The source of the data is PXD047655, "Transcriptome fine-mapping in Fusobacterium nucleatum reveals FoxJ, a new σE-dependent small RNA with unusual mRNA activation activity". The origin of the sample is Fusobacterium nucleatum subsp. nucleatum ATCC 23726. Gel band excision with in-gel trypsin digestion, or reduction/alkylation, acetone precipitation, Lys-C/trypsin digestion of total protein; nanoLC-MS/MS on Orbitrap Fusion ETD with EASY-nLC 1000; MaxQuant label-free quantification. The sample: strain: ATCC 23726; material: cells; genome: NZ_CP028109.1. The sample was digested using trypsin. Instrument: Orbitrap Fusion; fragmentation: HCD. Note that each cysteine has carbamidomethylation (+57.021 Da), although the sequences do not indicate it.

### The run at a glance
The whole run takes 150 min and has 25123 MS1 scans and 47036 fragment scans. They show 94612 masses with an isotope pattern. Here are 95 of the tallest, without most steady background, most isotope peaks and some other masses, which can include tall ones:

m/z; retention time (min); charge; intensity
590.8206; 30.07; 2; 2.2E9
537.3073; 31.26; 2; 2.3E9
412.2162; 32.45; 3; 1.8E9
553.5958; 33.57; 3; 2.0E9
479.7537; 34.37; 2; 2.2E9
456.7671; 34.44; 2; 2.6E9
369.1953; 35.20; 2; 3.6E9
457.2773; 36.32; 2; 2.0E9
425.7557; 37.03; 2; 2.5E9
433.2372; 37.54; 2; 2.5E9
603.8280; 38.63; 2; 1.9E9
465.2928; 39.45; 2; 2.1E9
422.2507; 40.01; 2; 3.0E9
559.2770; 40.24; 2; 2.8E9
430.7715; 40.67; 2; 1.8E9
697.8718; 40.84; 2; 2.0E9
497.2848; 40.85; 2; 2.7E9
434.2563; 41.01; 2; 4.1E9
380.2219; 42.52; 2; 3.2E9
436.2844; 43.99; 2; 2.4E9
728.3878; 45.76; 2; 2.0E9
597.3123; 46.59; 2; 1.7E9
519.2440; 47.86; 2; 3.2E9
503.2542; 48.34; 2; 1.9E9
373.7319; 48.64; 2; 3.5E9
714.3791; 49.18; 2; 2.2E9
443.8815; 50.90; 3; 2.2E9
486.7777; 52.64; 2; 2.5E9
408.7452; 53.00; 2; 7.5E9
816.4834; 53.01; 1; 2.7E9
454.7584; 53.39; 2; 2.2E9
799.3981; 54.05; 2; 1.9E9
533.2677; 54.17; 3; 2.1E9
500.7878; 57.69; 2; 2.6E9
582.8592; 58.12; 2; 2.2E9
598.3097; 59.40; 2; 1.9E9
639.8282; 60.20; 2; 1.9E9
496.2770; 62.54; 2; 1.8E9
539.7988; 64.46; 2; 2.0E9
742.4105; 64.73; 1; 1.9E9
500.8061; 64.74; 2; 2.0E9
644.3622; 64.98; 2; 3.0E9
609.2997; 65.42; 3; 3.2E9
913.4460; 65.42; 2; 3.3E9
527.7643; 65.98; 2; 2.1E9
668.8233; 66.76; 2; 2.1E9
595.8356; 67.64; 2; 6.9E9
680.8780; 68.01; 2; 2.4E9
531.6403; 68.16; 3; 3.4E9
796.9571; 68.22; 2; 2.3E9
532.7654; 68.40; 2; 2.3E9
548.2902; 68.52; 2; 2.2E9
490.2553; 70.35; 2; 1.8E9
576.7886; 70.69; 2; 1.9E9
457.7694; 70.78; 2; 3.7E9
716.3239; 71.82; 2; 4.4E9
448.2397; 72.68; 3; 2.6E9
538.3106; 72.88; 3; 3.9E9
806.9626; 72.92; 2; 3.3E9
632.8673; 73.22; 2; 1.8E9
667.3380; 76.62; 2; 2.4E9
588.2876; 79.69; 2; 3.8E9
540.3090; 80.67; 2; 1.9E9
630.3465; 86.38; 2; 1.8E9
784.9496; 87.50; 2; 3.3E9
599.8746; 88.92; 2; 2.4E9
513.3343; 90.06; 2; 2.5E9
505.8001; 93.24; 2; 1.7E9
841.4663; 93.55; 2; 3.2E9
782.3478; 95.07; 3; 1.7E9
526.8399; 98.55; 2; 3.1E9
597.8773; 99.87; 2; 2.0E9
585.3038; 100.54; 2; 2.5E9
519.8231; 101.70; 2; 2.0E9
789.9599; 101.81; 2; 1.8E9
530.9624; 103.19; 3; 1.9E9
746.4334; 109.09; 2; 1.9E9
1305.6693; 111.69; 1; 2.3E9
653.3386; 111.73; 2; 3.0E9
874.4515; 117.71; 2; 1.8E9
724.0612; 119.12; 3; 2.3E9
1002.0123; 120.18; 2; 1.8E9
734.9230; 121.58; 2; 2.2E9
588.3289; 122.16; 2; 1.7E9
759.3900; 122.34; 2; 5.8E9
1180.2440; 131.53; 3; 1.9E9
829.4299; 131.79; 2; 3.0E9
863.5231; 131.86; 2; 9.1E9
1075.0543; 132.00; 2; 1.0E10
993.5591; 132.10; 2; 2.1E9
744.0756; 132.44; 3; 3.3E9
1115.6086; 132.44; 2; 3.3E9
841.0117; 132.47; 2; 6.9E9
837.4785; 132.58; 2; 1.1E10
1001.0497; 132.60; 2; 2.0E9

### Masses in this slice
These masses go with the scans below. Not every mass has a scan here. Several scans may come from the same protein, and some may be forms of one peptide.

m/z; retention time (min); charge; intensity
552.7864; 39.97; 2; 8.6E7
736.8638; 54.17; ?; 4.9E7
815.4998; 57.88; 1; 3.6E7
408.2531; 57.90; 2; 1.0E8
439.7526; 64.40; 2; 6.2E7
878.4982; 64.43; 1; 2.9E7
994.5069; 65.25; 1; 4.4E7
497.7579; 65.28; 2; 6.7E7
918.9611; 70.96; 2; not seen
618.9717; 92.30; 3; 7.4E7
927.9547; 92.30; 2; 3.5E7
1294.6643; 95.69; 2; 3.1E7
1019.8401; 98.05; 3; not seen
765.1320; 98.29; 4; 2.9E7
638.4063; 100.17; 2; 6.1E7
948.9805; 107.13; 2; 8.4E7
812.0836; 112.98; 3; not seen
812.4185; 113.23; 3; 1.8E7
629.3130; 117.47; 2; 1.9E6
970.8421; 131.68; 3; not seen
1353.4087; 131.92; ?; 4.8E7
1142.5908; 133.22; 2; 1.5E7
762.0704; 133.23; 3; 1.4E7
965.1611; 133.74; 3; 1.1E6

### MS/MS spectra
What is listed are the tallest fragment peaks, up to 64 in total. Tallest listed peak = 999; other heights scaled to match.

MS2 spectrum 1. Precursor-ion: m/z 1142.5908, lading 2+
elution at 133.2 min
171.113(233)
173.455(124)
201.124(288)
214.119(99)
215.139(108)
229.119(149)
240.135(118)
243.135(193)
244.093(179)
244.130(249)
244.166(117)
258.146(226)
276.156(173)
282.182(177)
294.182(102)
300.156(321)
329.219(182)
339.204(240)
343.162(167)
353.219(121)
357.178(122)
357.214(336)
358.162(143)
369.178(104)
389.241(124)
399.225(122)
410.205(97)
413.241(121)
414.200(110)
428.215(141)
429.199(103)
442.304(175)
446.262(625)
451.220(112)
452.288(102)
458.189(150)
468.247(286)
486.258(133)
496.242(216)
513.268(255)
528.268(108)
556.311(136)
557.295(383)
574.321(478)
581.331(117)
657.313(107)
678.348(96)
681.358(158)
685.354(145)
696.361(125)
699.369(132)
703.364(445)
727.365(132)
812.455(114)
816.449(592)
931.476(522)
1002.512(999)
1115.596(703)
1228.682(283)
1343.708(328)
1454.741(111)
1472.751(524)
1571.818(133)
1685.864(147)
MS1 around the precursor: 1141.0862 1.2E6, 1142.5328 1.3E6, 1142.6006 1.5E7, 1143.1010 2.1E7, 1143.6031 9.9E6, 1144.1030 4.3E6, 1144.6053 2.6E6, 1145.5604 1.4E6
Match: LSVGLENVEDIIADLEQGLEK (0.90)
Source protein: L-methionine gamma-lyase (FN1419, Q8RDT4)
Matched peaks: 276.156 (y(2)), 389.241 (y(3)), 446.262 (y(4)), 574.321 (y(5)), 703.364 (y(6)), 816.449 (y(7)), 931.476 (y(8)), 1002.512 (y(9)), 1115.596 (y(10)), 1228.682 (y(11)), 1343.708 (y(12)), 1472.751 (y(13)), 1571.818 (y(14)), 1685.864 (y(15)), 201.124 (b(2)), 357.214 (b(4)), 812.455 (b(8)), 258.146 (y(2)-H2O), 556.311 (y(5)-H2O), 557.295 (y(5)-NH3), 685.354 (y(6)-H2O), 1454.741 (y(13)-H2O), 282.182 (b(3)-H2O), 339.204 (b(4)-H2O), 452.288 (b(5)-H2O), 581.331 (b(6)-H2O), 696.361 (b(7)-NH3), 329.219 (a(4)), 171.113 (int GL), 214.119 (int NV), 215.139 (int LE-CO), 229.119 (int VE), 243.135 (int LE), 244.093 (int EN), 244.130 (int SVG), 300.156 (int GLE), 343.162 (int ENV), 357.178 (int LEN), 358.162 (int EDI), 399.225 (int VGLE), 413.241 (int DIIA), 414.200 (int GLEN), 428.215 (int LEQG), 429.199 (int ADLE), 458.189 (int NVED)

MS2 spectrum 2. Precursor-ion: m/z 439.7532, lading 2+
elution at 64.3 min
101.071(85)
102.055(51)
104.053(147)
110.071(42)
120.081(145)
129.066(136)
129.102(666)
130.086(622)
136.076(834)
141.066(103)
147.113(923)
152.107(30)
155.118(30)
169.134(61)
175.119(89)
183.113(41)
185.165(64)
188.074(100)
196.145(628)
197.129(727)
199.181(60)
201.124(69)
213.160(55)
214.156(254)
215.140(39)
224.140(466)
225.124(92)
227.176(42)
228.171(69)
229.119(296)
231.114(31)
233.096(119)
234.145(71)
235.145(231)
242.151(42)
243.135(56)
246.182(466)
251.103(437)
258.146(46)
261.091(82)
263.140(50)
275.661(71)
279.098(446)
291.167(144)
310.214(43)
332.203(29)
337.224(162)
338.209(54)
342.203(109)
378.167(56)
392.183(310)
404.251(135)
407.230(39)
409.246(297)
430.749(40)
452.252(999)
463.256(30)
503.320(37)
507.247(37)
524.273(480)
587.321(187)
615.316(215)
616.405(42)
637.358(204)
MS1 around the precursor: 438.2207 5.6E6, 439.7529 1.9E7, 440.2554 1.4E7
Match: QLIDYVK (0.99)
Source protein: Glycosyltransferase, group 2 family protein (HMPREF0397_0941, D5RCK6)
Matched peaks: 147.113 (y(1)), 246.182 (y(2)), 409.246 (y(3)), 524.273 (y(4)), 637.358 (y(5)), 242.151 (b(2)), 129.102 (y(1)-H2O), 130.086 (y(1)-NH3), 228.171 (y(2)-H2O), 507.247 (y(4)-NH3), 224.140 (b(2)-H2O), 225.124 (b(2)-NH3), 337.224 (b(3)-H2O), 338.209 (b(3)-NH3), 452.252 (b(4)-H2O), 615.316 (b(5)-H2O), 101.071 (a(1)), 214.156 (a(2)), 430.749 (p-H2O++), 199.181 (int LI-CO), 201.124 (int ID-CO), 227.176 (int LI), 229.119 (int ID), 235.145 (int YV-CO), 251.103 (int DY-CO), 263.140 (int YV), 279.098 (int DY), 342.203 (int LID), 378.167 (int DYV), 392.183 (int IDY), 136.076 (imm. Y)

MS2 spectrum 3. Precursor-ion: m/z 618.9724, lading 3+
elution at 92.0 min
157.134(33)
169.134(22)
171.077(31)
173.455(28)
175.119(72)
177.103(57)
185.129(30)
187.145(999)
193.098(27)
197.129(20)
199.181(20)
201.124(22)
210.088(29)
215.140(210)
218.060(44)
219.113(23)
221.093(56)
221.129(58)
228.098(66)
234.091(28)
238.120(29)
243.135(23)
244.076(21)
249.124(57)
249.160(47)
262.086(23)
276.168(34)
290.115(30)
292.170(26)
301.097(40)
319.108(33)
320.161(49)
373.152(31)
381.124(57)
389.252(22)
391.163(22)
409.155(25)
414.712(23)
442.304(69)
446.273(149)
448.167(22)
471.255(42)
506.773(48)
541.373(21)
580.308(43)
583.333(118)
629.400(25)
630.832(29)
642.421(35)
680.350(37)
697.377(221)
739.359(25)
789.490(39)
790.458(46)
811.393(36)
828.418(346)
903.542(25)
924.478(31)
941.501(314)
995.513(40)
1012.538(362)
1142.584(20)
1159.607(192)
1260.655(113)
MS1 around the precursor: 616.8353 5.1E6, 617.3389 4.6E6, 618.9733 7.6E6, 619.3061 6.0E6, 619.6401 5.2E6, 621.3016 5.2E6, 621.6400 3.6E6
Match: TLYGCTFALMNHGLTR (0.99)
Source protein: L-methionine gamma-lyase (FN1419, Q8RDT4)
Matched peaks: 175.119 (y(1)), 276.168 (y(2)), 389.252 (y(3)), 446.273 (y(4)), 583.333 (y(5)), 292.170 (y(5)++), 697.377 (y(6)), 828.418 (y(7)), 414.712 (y(7)++), 941.501 (y(8)), 471.255 (y(8)++), 1012.538 (y(9)), 506.773 (y(9)++), 1159.607 (y(10)), 580.308 (y(10)++), 1260.655 (y(11)), 630.832 (y(11)++), 739.359 (y(13)++), 215.140 (b(2)), 680.350 (y(6)-NH3), 811.393 (y(7)-NH3), 924.478 (y(8)-NH3), 995.513 (y(9)-NH3), 1142.584 (y(10)-NH3), 197.129 (b(2)-H2O), 187.145 (a(2)), 157.134 (int AL-CO), 185.129 (int AL), 193.098 (int YG-CO), 218.060 (int GC), 219.113 (int FA), 221.093 (int YG), 221.129 (int TF-CO), 234.091 (int CT-CO), 244.076 (int CT-H2O), 249.124 (int TF), 262.086 (int CT), 301.097 (int GCT-H2O), 319.108 (int GCT), 320.161 (int TFA), 381.124 (int YGC), 409.155 (int CTF)

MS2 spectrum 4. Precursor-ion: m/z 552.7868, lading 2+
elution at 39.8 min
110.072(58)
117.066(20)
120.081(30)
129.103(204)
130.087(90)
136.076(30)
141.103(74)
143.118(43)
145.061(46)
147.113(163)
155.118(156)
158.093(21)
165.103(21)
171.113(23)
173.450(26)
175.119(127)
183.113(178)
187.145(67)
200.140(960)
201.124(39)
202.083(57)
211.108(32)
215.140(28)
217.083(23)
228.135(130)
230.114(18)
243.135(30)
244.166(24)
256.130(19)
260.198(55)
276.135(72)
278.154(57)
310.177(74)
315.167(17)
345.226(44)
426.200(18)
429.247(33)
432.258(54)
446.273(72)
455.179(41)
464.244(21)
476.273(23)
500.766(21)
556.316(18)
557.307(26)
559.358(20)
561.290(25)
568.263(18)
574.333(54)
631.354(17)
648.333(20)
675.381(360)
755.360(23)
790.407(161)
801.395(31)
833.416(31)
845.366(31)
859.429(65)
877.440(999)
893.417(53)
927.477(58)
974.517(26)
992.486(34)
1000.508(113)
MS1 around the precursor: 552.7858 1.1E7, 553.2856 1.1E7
Match: NISDTQTGLR (0.99)
Source protein: Glycosyltransferase, group 2 family protein (HMPREF0397_0941, D5RCK6)
Matched peaks: 175.119 (y(1)), 345.226 (y(3)), 446.273 (y(4)), 574.333 (y(5)), 675.381 (y(6)), 790.407 (y(7)), 877.440 (y(8)), 228.135 (b(2)), 315.167 (b(3)), 158.093 (y(1)-NH3), 429.247 (y(4)-NH3), 556.316 (y(5)-H2O), 557.307 (y(5)-NH3), 859.429 (y(8)-H2O), 211.108 (b(2)-NH3), 200.140 (a(2)), 143.118 (int GL-CO), 171.113 (int GL), 183.113 (int IS-H2O), 201.124 (int IS), 217.083 (int DT), 230.114 (int TQ)
Probable second peptide in the scan: ASGAGGQHVNMTDSAVR [z=3] - 432.258 (y(4)), 648.333 (y(6)), 893.417 (y(8)), 992.486 (y(9))

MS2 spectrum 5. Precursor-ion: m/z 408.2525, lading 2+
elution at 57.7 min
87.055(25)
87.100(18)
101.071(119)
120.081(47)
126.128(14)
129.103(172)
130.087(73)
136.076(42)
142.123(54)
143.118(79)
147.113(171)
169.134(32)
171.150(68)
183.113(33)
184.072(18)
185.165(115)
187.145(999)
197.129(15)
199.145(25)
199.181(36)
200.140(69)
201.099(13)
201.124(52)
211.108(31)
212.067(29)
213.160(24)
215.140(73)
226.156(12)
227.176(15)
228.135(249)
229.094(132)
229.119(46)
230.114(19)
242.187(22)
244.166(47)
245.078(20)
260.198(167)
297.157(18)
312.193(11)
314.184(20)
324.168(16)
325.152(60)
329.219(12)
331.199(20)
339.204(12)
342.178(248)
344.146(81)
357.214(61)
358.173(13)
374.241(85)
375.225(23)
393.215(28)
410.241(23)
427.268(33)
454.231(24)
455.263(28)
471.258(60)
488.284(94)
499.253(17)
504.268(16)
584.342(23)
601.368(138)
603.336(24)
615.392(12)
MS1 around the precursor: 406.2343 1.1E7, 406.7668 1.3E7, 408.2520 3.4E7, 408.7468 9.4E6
Match: TLLNNLK (0.99)
Source protein: L-methionine gamma-lyase (FN1419, Q8RDT4)
Matched peaks: 147.113 (y(1)), 260.198 (y(2)), 374.241 (y(3)), 488.284 (y(4)), 601.368 (y(5)), 215.140 (b(2)), 129.103 (y(1)-H2O), 130.087 (y(1)-NH3), 242.187 (y(2)-H2O), 357.214 (y(3)-NH3), 471.258 (y(4)-NH3), 584.342 (y(5)-NH3), 197.129 (b(2)-H2O), 187.145 (a(2)), 199.181 (int LL-CO), 200.140 (int LN-CO), 201.099 (int NN-CO), 227.176 (int LL), 228.135 (int LN), 229.094 (int NN), 342.178 (int LNN), 455.263 (int LLNN), 87.055 (imm. N)

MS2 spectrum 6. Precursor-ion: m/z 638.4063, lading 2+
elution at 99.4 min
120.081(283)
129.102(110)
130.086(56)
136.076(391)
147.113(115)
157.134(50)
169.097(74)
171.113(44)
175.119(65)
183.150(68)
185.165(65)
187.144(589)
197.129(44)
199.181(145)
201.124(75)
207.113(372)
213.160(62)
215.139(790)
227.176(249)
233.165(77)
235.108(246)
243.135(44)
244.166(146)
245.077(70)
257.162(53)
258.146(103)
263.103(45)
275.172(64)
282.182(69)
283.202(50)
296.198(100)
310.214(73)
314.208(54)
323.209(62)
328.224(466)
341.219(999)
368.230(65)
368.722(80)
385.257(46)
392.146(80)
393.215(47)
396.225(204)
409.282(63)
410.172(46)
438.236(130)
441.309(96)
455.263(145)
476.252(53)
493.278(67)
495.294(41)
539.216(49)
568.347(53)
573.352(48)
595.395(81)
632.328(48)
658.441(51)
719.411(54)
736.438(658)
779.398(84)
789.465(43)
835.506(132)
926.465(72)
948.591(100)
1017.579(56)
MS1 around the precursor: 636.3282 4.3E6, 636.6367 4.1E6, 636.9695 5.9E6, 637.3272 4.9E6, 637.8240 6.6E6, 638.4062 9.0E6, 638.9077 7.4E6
Match: TLILVPALNPPK (0.99)
Source protein: Glycosyltransferase, group 2 family protein (HMPREF0397_0941, D5RCK6)
Matched peaks: 147.113 (y(1)), 244.166 (y(2)), 341.219 (y(3)), 455.263 (y(4)), 568.347 (y(5)), 736.438 (y(7)), 368.722 (y(7)++), 835.506 (y(8)), 948.591 (y(9)), 215.139 (b(2)), 328.224 (b(3)), 441.309 (b(4)), 129.102 (y(1)-H2O), 130.086 (y(1)-NH3), 323.209 (y(3)-H2O), 438.236 (y(4)-NH3), 719.411 (y(7)-NH3), 197.129 (b(2)-H2O), 310.214 (b(3)-H2O), 187.144 (a(2)), 169.097 (int PA), 185.165 (int LV-CO), 199.181 (int LI-CO), 213.160 (int LV), 227.176 (int LI), 282.182 (int PAL), 396.225 (int PALN), 493.278 (int PALNP)

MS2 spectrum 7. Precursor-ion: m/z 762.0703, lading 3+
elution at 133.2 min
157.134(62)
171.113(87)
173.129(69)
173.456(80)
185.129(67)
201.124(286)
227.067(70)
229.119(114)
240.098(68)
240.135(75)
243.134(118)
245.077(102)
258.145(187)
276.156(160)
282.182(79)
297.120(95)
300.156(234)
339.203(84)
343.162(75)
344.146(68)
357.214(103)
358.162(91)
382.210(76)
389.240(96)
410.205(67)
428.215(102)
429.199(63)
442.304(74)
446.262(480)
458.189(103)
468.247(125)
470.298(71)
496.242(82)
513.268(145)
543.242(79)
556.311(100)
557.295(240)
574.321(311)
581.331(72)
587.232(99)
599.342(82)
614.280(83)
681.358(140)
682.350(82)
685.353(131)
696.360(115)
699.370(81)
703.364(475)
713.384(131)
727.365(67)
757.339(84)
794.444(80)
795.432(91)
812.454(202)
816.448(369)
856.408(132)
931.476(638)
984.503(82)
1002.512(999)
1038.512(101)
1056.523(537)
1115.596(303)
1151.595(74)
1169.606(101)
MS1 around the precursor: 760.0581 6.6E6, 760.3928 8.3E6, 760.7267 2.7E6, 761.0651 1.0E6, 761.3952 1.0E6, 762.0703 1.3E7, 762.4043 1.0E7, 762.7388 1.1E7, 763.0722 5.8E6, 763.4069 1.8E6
Same neutral mass as scan 1, in a different charge state and at about the same time. The peaks in common include that scan's y(3), y(4), y(5), y(6), y(7), y(8), y(9) and y(10).
Match: LSVGLENVEDIIADLEQGLEK (0.99)
Source protein: L-methionine gamma-lyase (FN1419, Q8RDT4)
Matched peaks: 276.156 (y(2)), 389.240 (y(3)), 446.262 (y(4)), 574.321 (y(5)), 703.364 (y(6)), 816.448 (y(7)), 931.476 (y(8)), 1002.512 (y(9)), 1115.596 (y(10)), 201.124 (b(2)), 357.214 (b(4)), 470.298 (b(5)), 599.342 (b(6)), 713.384 (b(7)), 812.454 (b(8)), 1056.523 (b(10)), 1169.606 (b(11)), 258.145 (y(2)-H2O), 556.311 (y(5)-H2O), 557.295 (y(5)-NH3), 685.353 (y(6)-H2O), 984.503 (y(9)-H2O), 282.182 (b(3)-H2O), 339.203 (b(4)-H2O), 581.331 (b(6)-H2O), 696.360 (b(7)-NH3), 794.444 (b(8)-H2O), 795.432 (b(8)-NH3), 1038.512 (b(10)-H2O), 1151.595 (b(11)-H2O), 173.129 (a(2)), 442.304 (a(5)), 157.134 (int IA-CO), 171.113 (int GL), 185.129 (int IA), 227.067 (int ED-H2O), 229.119 (int VE), 243.134 (int LE), 245.077 (int ED), 300.156 (int GLE), 343.162 (int ENV), 344.146 (int VED), 358.162 (int EDI), 428.215 (int LEQG), 429.199 (int ADLE), 458.189 (int NVED)

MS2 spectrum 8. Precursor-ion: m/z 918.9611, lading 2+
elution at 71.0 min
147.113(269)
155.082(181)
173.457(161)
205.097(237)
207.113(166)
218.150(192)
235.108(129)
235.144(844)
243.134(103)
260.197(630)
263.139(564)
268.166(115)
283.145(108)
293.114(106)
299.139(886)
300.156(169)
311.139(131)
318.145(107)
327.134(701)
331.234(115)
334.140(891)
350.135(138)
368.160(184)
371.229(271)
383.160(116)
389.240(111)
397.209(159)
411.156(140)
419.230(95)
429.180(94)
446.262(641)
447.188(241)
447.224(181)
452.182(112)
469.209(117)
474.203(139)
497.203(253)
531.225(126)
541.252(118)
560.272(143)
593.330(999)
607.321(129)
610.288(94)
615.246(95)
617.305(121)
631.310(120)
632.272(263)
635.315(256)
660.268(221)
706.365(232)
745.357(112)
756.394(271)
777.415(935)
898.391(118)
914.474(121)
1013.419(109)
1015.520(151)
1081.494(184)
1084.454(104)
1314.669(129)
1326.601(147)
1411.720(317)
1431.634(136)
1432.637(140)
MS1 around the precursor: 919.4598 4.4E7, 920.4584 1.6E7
Match: VYYPGLETHPGYEIAK (0.99)
Source protein: L-methionine gamma-lyase (FN1419, Q8RDT4)
Matched peaks: 147.113 (y(1)), 218.150 (y(2)), 331.234 (y(3)), 777.415 (y(7)), 914.474 (y(8)), 1015.520 (y(9)), 1314.669 (y(12)), 1411.720 (y(13)), 706.365 (y(13)++), 263.139 (b(2)), 235.144 (a(2)), 268.166 (int PGL), 300.156 (int GLE), 318.145 (int YPG), 350.135 (int GYE), 397.209 (int PGLE), 447.188 (int PGYE), 560.272 (int PGYEI), 631.310 (int PGYEIA), 635.315 (int PGLETH)

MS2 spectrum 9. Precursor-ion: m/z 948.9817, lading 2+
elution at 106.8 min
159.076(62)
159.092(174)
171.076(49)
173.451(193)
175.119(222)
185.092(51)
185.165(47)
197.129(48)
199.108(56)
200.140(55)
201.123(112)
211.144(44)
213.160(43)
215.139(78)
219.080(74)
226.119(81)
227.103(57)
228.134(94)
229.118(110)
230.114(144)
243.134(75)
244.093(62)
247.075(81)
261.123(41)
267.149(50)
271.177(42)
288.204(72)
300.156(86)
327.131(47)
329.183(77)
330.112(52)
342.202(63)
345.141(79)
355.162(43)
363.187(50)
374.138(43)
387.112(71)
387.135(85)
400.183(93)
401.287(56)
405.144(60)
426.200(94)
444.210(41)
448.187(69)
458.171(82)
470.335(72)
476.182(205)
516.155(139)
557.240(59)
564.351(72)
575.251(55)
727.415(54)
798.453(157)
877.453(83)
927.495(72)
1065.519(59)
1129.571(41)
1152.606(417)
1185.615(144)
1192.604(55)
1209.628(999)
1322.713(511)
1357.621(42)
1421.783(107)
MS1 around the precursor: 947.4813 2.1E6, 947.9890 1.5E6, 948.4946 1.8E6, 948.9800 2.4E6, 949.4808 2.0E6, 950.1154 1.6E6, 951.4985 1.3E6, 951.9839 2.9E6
Match: DMTGAVLGPQEAYYIIR (0.99)
Source protein: L-methionine gamma-lyase (FN1419, Q8RDT4)
Matched peaks: 175.119 (y(1)), 288.204 (y(2)), 401.287 (y(3)), 564.351 (y(4)), 727.415 (y(5)), 798.453 (y(6)), 927.495 (y(7)), 1152.606 (y(9)), 1209.628 (y(10)), 1322.713 (y(11)), 1421.783 (y(12)), 247.075 (b(2)), 405.144 (b(4)), 476.182 (b(5)), 575.251 (b(6)), 271.177 (y(2)-NH3), 1192.604 (y(10)-NH3), 330.112 (b(3)-H2O), 387.135 (b(4)-H2O), 458.171 (b(5)-H2O), 557.240 (b(6)-H2O), 219.080 (a(2)), 448.187 (a(5)), 159.076 (int TG), 185.165 (int VL-CO), 213.160 (int VL), 226.119 (int PQ), 228.134 (int GAV), 230.114 (int TGA), 329.183 (int TGAV), 355.162 (int PQE), 426.200 (int PQEA)

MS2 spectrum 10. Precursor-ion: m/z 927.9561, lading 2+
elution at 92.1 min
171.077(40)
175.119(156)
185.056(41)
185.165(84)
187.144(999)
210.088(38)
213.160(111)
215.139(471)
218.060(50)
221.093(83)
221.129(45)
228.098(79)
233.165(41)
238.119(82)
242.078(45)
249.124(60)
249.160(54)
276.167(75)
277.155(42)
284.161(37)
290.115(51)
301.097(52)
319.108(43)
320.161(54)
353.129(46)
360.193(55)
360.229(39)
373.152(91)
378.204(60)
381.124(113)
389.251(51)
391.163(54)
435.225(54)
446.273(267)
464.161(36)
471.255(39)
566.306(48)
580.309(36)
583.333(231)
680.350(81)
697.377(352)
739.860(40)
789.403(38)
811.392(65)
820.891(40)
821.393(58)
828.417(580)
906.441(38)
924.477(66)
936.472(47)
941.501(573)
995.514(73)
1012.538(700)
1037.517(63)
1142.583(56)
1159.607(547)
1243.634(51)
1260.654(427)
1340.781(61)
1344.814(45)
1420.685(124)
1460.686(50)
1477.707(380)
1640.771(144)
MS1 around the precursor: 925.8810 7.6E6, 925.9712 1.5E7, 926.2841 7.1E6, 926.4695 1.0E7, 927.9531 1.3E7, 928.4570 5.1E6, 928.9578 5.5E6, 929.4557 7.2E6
Same neutral mass as scan 3, at another charge and at about the same time. The peaks in common include that scan's y(6), y(7), y(8), y(8)++, y(9), y(10), y(10)++ and y(11).
Match: TLYGCTFALMNHGLTR (0.99)
Source protein: L-methionine gamma-lyase (FN1419, Q8RDT4)
Matched peaks: 175.119 (y(1)), 276.167 (y(2)), 389.251 (y(3)), 446.273 (y(4)), 583.333 (y(5)), 697.377 (y(6)), 828.417 (y(7)), 941.501 (y(8)), 471.255 (y(8)++), 1012.538 (y(9)), 1159.607 (y(10)), 580.309 (y(10)++), 1260.654 (y(11)), 1420.685 (y(12)), 1477.707 (y(13)), 1640.771 (y(14)), 820.891 (y(14)++), 215.139 (b(2)), 378.204 (b(3)), 435.225 (b(4)), 566.306 (y(5)-NH3), 680.350 (y(6)-NH3), 811.392 (y(7)-NH3), 924.477 (y(8)-NH3), 995.514 (y(9)-NH3), 1142.583 (y(10)-NH3), 1243.634 (y(11)-NH3), 1460.686 (y(13)-NH3), 360.193 (b(3)-H2O), 187.144 (a(2)), 218.060 (int GC), 221.093 (int YG), 221.129 (int TF-CO), 249.124 (int TF), 249.160 (int LY-CO), 277.155 (int LY), 301.097 (int GCT-H2O), 319.108 (int GCT), 320.161 (int TFA), 381.124 (int YGC), 821.393 (y(14)++ M+1)

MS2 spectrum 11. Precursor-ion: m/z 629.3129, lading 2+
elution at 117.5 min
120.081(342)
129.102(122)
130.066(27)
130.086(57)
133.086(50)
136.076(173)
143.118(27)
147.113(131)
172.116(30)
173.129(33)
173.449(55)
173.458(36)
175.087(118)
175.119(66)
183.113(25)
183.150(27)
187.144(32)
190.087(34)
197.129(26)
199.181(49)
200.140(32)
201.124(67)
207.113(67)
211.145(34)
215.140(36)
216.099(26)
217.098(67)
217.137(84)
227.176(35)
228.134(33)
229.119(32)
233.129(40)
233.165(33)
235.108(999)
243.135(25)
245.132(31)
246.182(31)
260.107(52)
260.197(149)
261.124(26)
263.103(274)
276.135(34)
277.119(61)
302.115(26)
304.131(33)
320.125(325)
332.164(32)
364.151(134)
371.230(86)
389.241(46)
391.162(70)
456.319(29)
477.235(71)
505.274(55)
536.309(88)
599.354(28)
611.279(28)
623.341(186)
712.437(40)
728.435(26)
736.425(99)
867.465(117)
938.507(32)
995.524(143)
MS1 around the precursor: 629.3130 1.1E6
Match: DFGAMISFELK (0.99)
Source protein: L-methionine gamma-lyase (FN1419, Q8RDT4)
Matched peaks: 147.113 (y(1)), 260.197 (y(2)), 389.241 (y(3)), 536.309 (y(4)), 623.341 (y(5)), 736.425 (y(6)), 867.465 (y(7)), 938.507 (y(8)), 995.524 (y(9)), 263.103 (b(2)), 320.125 (b(3)), 391.162 (b(4)), 129.102 (y(1)-H2O), 130.086 (y(1)-NH3), 371.230 (y(3)-H2O), 302.115 (b(3)-H2O), 235.108 (a(2)), 173.129 (int IS-CO), 183.113 (int IS-H2O), 201.124 (int IS), 215.140 (int EL-CO), 217.137 (int MI-CO), 243.135 (int EL), 245.132 (int MI), 260.107 (int GAM), 276.135 (int FGA), 277.119 (int FE), 332.164 (int MIS), 364.151 (int SFE), 477.235 (int ISFE), 120.081 (imm. F)

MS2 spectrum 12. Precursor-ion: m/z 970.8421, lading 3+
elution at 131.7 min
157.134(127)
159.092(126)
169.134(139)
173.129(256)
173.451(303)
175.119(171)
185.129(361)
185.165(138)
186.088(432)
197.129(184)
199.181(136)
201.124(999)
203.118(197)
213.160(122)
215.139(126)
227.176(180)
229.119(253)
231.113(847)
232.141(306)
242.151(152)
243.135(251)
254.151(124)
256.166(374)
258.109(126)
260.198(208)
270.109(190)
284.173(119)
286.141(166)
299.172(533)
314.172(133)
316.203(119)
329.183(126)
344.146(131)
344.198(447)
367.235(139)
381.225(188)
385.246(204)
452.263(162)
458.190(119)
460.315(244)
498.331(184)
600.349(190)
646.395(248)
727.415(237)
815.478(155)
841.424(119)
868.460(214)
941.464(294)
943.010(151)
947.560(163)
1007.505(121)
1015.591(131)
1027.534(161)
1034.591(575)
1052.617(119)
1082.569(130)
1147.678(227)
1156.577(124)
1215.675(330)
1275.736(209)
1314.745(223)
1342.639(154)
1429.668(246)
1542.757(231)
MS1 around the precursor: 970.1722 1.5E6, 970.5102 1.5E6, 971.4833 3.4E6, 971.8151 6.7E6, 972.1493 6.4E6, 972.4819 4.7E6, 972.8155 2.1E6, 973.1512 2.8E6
Match: IAVLEEGEAGVAMSSGMGAISSTLWTVLK isolated at M+3 (0.90)
Source protein: a variant or close relative of L-methionine gamma-lyase (FN1419, Q8RDT4)
Matched peaks: 260.198 (y(2)), 460.315 (y(4)), 646.395 (y(5)), 947.560 (y(8)), 1034.591 (y(9)), 1147.678 (y(10)), 1275.736 (y(12)), 185.129 (b(2)), 157.134 (a(2)), 159.092 (imm. W)

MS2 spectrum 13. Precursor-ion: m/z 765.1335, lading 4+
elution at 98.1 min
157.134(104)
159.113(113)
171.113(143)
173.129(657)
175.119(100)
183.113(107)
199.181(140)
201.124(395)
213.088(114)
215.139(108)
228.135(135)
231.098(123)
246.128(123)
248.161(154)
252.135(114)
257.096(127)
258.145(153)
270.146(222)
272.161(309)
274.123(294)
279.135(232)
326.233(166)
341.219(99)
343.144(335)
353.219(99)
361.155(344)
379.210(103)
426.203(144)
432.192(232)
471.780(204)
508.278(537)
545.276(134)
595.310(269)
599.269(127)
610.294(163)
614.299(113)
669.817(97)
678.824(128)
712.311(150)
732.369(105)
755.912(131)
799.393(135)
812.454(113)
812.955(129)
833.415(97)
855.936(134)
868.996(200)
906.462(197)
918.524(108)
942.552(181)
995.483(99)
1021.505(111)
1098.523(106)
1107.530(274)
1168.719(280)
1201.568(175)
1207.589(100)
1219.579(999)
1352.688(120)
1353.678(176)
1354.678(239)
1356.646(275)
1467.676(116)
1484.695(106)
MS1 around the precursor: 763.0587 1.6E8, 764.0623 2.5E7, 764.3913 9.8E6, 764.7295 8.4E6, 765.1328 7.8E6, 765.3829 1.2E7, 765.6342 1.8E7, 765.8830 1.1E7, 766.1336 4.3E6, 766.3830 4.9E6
Match: LCSLAVSLGDTETLIQHPASMTHSPYTK (0.99)
Source protein: L-methionine gamma-lyase (FN1419, Q8RDT4)
Matched peaks: 248.161 (y(2)), 508.278 (y(4)), 595.310 (y(5)), 732.369 (y(6)), 833.415 (y(7)), 1219.579 (y(11)), 610.294 (y(11)++), 1356.646 (y(12)), 678.824 (y(12)++), 1484.695 (y(13)), 799.393 (y(14)++), 855.936 (y(15)++), 906.462 (y(16)++), 1021.505 (y(18)++), 1107.530 (y(20)++), 1207.589 (y(22)++), 274.123 (b(2)), 361.155 (b(3)), 545.276 (b(5)), 1201.568 (y(11)-H2O), 669.817 (y(12)-H2O++), 1467.676 (y(13)-NH3), 1098.523 (y(20)-H2O++), 343.144 (b(3)-H2O), 246.128 (a(2)), 171.113 (int AV), 173.129 (int SL-CO), 183.113 (int SL-H2O), 201.124 (int SL), 213.088 (int TE-H2O), 215.139 (int TL), 231.098 (int TE), 258.145 (int AVS), 272.161 (int SLA), 379.210 (int IQH), 432.192 (int CSLA)

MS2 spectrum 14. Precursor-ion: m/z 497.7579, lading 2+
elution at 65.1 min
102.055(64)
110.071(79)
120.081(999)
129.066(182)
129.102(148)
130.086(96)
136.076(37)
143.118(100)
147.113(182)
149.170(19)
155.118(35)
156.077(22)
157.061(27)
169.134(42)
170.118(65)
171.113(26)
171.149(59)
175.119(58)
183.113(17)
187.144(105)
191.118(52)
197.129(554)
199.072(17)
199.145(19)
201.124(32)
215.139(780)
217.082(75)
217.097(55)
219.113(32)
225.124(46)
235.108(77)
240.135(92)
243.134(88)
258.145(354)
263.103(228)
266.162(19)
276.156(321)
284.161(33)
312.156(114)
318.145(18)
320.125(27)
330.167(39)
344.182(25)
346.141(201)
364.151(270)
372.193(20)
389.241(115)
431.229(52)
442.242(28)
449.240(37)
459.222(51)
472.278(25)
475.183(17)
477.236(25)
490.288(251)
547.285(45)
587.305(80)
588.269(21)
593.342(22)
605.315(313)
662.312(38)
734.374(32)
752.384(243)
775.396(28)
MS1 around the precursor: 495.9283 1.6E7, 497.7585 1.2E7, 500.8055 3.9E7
Match: EIFDTIEK (0.99)
Source protein: Glycosyltransferase, group 2 family protein (HMPREF0397_0941, D5RCK6)
Matched peaks: 147.113 (y(1)), 276.156 (y(2)), 389.241 (y(3)), 490.288 (y(4)), 605.315 (y(5)), 752.384 (y(6)), 243.134 (b(2)), 129.102 (y(1)-H2O), 130.086 (y(1)-NH3), 258.145 (y(2)-H2O), 472.278 (y(4)-H2O), 587.305 (y(5)-H2O), 734.374 (y(6)-H2O), 225.124 (b(2)-H2O), 372.193 (b(3)-H2O), 588.269 (b(5)-H2O), 102.055 (a(1)), 215.139 (a(2)), 199.072 (int DT-H2O), 217.082 (int DT), 235.108 (int FD-CO), 263.103 (int FD), 312.156 (int DTI-H2O), 330.167 (int DTI), 344.182 (int TIE), 346.141 (int FDT-H2O), 364.151 (int FDT), 477.236 (int IFDT), 120.081 (imm. F)

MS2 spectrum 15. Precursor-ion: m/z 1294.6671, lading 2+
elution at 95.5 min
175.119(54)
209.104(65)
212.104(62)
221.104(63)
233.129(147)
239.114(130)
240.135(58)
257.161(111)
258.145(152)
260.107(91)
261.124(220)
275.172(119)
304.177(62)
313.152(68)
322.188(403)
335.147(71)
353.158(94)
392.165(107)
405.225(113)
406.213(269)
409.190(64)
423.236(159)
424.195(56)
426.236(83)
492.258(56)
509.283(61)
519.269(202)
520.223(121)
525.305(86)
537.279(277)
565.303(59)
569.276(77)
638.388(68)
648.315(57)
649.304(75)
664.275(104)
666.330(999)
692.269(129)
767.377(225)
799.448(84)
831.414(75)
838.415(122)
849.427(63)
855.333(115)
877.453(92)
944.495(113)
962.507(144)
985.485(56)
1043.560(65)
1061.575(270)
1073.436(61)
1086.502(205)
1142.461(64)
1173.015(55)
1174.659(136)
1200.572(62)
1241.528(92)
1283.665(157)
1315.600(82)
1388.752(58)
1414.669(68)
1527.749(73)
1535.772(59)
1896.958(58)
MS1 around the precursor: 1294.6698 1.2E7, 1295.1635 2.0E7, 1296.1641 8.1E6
Match: IAHTNPNTLVIVDNTFATPYMQK (0.70) or LAHTNPNTLVIVDNTFATPYMQK (0.30)
Mass alone cannot separate the I and L versions.
Source protein: L-methionine gamma-lyase (FN1419, Q8RDT4)
Matched peaks under the best match: 275.172 (y(2)), 406.213 (y(3)), 569.276 (y(4)), 666.330 (y(5)), 767.377 (y(6)), 838.415 (y(7)), 985.485 (y(8)), 1200.572 (y(10)), 1315.600 (y(11)), 1414.669 (y(12)), 1527.749 (y(13)), 322.188 (b(3)), 423.236 (b(4)), 537.279 (b(5)), 849.427 (b(8)), 962.507 (b(9)), 1061.575 (b(10)), 1174.659 (b(11)), 1388.752 (b(13)), 257.161 (y(2)-H2O), 258.145 (y(2)-NH3), 649.304 (y(5)-NH3), 304.177 (b(3)-H2O), 405.225 (b(4)-H2O), 519.269 (b(5)-H2O), 831.414 (b(8)-H2O), 944.495 (b(9)-H2O), 1043.560 (b(10)-H2O), 509.283 (a(5)), 209.104 (int AH), 212.104 (int NP), 221.104 (int HT-H2O), 233.129 (int PY-CO), 239.114 (int HT), 260.107 (int MQ), 261.124 (int PY), 313.152 (int TNP), 335.147 (int HTN-H2O), 353.158 (int HTN), 392.165 (int PYM), 424.195 (int AHTN), 426.236 (int PNTL), 520.223 (int PYMQ), 525.305 (int PNTLV), 638.388 (int PNTLVI)

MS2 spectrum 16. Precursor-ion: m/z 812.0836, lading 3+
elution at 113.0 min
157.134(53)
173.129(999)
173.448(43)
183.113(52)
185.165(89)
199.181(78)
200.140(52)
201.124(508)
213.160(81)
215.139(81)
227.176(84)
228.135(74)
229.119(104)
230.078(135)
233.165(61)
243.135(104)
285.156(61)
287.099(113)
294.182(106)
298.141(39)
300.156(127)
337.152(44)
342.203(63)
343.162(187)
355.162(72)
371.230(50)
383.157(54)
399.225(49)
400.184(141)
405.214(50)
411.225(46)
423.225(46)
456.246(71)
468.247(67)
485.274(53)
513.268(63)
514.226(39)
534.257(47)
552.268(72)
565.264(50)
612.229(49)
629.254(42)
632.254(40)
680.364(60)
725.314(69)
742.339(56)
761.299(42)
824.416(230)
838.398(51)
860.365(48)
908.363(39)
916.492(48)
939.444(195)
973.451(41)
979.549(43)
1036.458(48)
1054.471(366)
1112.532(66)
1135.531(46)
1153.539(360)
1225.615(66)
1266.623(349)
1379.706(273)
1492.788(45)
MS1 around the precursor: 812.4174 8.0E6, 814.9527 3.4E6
Match: SLLDNGLNDILLVDDGSKEEFK (0.99)
Source protein: Glycosyltransferase, group 2 family protein (HMPREF0397_0941, D5RCK6)
Matched peaks: 294.182 (y(2)), 423.225 (y(3)), 552.268 (y(4)), 680.364 (y(5)), 824.416 (y(7)), 939.444 (y(8)), 1054.471 (y(9)), 1153.539 (y(10)), 1266.623 (y(11)), 1379.706 (y(12)), 1492.788 (y(13)), 201.124 (b(2)), 405.214 (y(3)-H2O), 534.257 (y(4)-H2O), 1036.458 (y(9)-H2O), 1135.531 (y(10)-H2O), 183.113 (b(2)-H2O), 411.225 (b(4)-H2O), 173.129 (a(2)), 185.165 (int LV-CO), 199.181 (int LL-CO), 200.140 (int LN-CO), 213.160 (int LV), 227.176 (int LL), 228.135 (int LN), 229.119 (int LD), 230.078 (int DN), 285.156 (int NGL), 287.099 (int DNG), 342.203 (int LLD), 343.162 (int LDN), 400.184 (int LDNG), 456.246 (int LLDN)

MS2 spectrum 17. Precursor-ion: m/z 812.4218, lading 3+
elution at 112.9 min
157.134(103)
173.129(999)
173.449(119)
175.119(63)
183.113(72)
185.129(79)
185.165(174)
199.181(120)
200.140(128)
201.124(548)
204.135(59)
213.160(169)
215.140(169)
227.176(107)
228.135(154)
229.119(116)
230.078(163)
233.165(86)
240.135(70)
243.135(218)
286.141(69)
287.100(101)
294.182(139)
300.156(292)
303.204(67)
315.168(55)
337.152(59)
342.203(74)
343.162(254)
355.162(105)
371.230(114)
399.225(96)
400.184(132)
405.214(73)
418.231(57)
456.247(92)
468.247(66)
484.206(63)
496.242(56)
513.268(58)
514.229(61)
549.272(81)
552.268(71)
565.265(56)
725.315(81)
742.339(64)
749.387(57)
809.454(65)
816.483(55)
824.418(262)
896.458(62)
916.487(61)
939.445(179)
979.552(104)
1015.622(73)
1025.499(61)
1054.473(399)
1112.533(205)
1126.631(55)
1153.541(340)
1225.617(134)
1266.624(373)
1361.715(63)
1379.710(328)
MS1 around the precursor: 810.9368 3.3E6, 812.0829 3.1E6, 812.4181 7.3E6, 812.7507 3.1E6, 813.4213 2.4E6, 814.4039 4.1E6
Match: SLLDNGLNDILLVDDGSKEEFK isolated at M+1 (0.80) or SLLDN(deam)GLNDILLVDDGSKEEFK (0.10)
The extra dalton could be deamidation or an isotope peak.
Source protein: Glycosyltransferase, group 2 family protein (HMPREF0397_0941, D5RCK6)
Matched peaks under the best match: 294.182 (y(2)), 552.268 (y(4)), 824.418 (y(7)), 939.445 (y(8)), 1054.473 (y(9)), 1153.541 (y(10)), 1266.624 (y(11)), 1379.710 (y(12)), 201.124 (b(2)), 405.214 (y(3)-H2O), 749.387 (y(6)-H2O), 183.113 (b(2)-H2O), 173.129 (a(2)), 185.165 (int LV-CO), 199.181 (int LL-CO), 200.140 (int LN-CO), 213.160 (int LV), 227.176 (int LL), 228.135 (int LN), 229.119 (int LD), 230.078 (int DN), 287.100 (int DNG), 342.203 (int LLD), 343.162 (int LDN), 400.184 (int LDNG), 456.247 (int LLDN)

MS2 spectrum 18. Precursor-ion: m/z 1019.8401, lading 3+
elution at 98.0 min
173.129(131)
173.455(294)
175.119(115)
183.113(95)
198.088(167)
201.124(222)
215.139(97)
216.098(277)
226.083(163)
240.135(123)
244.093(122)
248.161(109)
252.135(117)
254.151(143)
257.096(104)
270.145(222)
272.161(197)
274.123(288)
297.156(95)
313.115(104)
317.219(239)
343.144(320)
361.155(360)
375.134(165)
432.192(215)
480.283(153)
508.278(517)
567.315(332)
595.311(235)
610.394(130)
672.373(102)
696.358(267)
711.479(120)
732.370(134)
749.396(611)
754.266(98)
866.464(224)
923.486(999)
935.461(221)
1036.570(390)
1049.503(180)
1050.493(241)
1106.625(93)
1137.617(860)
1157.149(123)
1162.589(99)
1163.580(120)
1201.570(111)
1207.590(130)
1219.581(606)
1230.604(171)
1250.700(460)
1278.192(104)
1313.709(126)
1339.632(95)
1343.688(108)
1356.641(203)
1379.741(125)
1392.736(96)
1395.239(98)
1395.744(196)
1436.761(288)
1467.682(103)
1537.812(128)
Same neutral mass as scan 13, at another charge and at about the same time. The peaks in common include that scan's b(3), y(2), y(4), y(5), y(6), y(11), y(12) and y(22)++.
Match: LCSLAVSLGDTETLIQHPASMTHSPYTK (0.90)
Source protein: L-methionine gamma-lyase (FN1419, Q8RDT4)
Matched peaks: 248.161 (y(2)), 508.278 (y(4)), 595.311 (y(5)), 732.370 (y(6)), 1219.581 (y(11)), 1356.641 (y(12)), 1207.590 (y(22)++), 274.123 (b(2)), 361.155 (b(3)), 1163.580 (b(22)++), 1201.570 (y(11)-H2O), 1467.682 (y(13)-NH3), 343.144 (b(3)-H2O), 254.151 (int SLA-H2O), 272.161 (int SLA), 432.192 (int CSLA)

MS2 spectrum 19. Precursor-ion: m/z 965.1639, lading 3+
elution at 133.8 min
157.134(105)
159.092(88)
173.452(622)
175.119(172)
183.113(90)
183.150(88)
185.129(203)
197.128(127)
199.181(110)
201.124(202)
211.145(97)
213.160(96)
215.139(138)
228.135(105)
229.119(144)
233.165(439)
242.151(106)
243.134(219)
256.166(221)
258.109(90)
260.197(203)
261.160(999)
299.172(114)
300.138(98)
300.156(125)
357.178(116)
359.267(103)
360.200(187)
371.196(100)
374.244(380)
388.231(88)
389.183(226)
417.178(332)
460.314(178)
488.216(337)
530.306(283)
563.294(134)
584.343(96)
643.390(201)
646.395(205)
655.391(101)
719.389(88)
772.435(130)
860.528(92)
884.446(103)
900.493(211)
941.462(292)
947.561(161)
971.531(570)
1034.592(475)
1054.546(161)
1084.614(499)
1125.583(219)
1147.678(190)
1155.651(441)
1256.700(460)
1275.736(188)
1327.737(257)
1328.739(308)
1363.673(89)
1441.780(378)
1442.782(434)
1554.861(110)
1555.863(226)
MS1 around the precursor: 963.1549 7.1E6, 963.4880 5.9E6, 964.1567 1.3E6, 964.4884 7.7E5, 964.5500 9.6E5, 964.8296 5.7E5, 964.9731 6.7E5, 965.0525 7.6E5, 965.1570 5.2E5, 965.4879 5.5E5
Match: IAALEEGEAGIAMSSGMGAISSTLWTVLK (0.99)
Source protein: L-methionine gamma-lyase (FN1419, Q8RDT4)
Matched peaks: 260.197 (y(2)), 359.267 (y(3)), 460.314 (y(4)), 646.395 (y(5)), 860.528 (y(7)), 947.561 (y(8)), 1034.592 (y(9)), 1147.678 (y(10)), 1275.736 (y(12)), 185.129 (b(2)), 256.166 (b(3)), 884.446 (b(9)), 941.462 (b(10)), 1054.546 (b(11)), 1125.583 (b(12)), 157.134 (a(2)), 242.151 (int AGI), 258.109 (int GEA), 371.196 (int EAGI), 159.092 (imm. W)

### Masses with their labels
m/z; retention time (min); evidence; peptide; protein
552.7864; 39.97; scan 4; NISDTQTGLR; Glycosyltransferase, group 2 family protein (D5RCK6)
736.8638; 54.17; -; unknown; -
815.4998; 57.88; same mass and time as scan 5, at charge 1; TLLNNLK; FN1419
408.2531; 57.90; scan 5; TLLNNLK; FN1419
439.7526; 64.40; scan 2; QLIDYVK; Glycosyltransferase, group 2 family protein (D5RCK6)
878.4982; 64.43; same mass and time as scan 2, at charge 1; QLIDYVK; Glycosyltransferase, group 2 family protein (D5RCK6)
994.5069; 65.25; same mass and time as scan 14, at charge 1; EIFDTIEK; Glycosyltransferase, group 2 family protein (D5RCK6)
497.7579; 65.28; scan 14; EIFDTIEK; Glycosyltransferase, group 2 family protein (D5RCK6)
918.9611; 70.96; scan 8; VYYPGLETHPGYEIAK; FN1419
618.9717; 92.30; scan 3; TLYGCTFALMNHGLTR; FN1419
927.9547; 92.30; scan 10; TLYGCTFALMNHGLTR; FN1419
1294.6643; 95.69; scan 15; IAHTNPNTLVIVDNTFATPYMQK (I or L uncertain); FN1419
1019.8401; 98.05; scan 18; LCSLAVSLGDTETLIQHPASMTHSPYTK; FN1419
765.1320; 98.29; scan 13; LCSLAVSLGDTETLIQHPASMTHSPYTK; FN1419
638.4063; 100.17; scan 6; TLILVPALNPPK; Glycosyltransferase, group 2 family protein (D5RCK6)
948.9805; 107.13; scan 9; DMTGAVLGPQEAYYIIR; FN1419
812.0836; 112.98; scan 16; SLLDNGLNDILLVDDGSKEEFK; Glycosyltransferase, group 2 family protein (D5RCK6)
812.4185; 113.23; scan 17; SLLDNGLNDILLVDDGSKEEFK isolated at M+1 (uncertain); Glycosyltransferase, group 2 family protein (D5RCK6)
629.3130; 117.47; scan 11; DFGAMISFELK; FN1419
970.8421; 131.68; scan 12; IAVLEEGEAGVAMSSGMGAISSTLWTVLK isolated at M+3; a variant or close relative of FN1419
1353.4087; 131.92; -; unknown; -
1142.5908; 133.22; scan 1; LSVGLENVEDIIADLEQGLEK; FN1419
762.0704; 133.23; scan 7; LSVGLENVEDIIADLEQGLEK; FN1419
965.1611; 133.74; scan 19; IAALEEGEAGIAMSSGMGAISSTLWTVLK; FN1419

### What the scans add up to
- Scans 1, 3, 5, 7, 8, 9, 10, 11, 12, 13, 15, 18 and 19: 10 peptides of L-methionine gamma-lyase (FN1419, Q8RDT4) or of its close relatives.
- Scans 2, 4, 6, 14, 16 and 17: 5 peptides of Glycosyltransferase, group 2 family protein (HMPREF0397_0941, D5RCK6). These scans cover residues 4-52 and 154-163 of its 360 residues.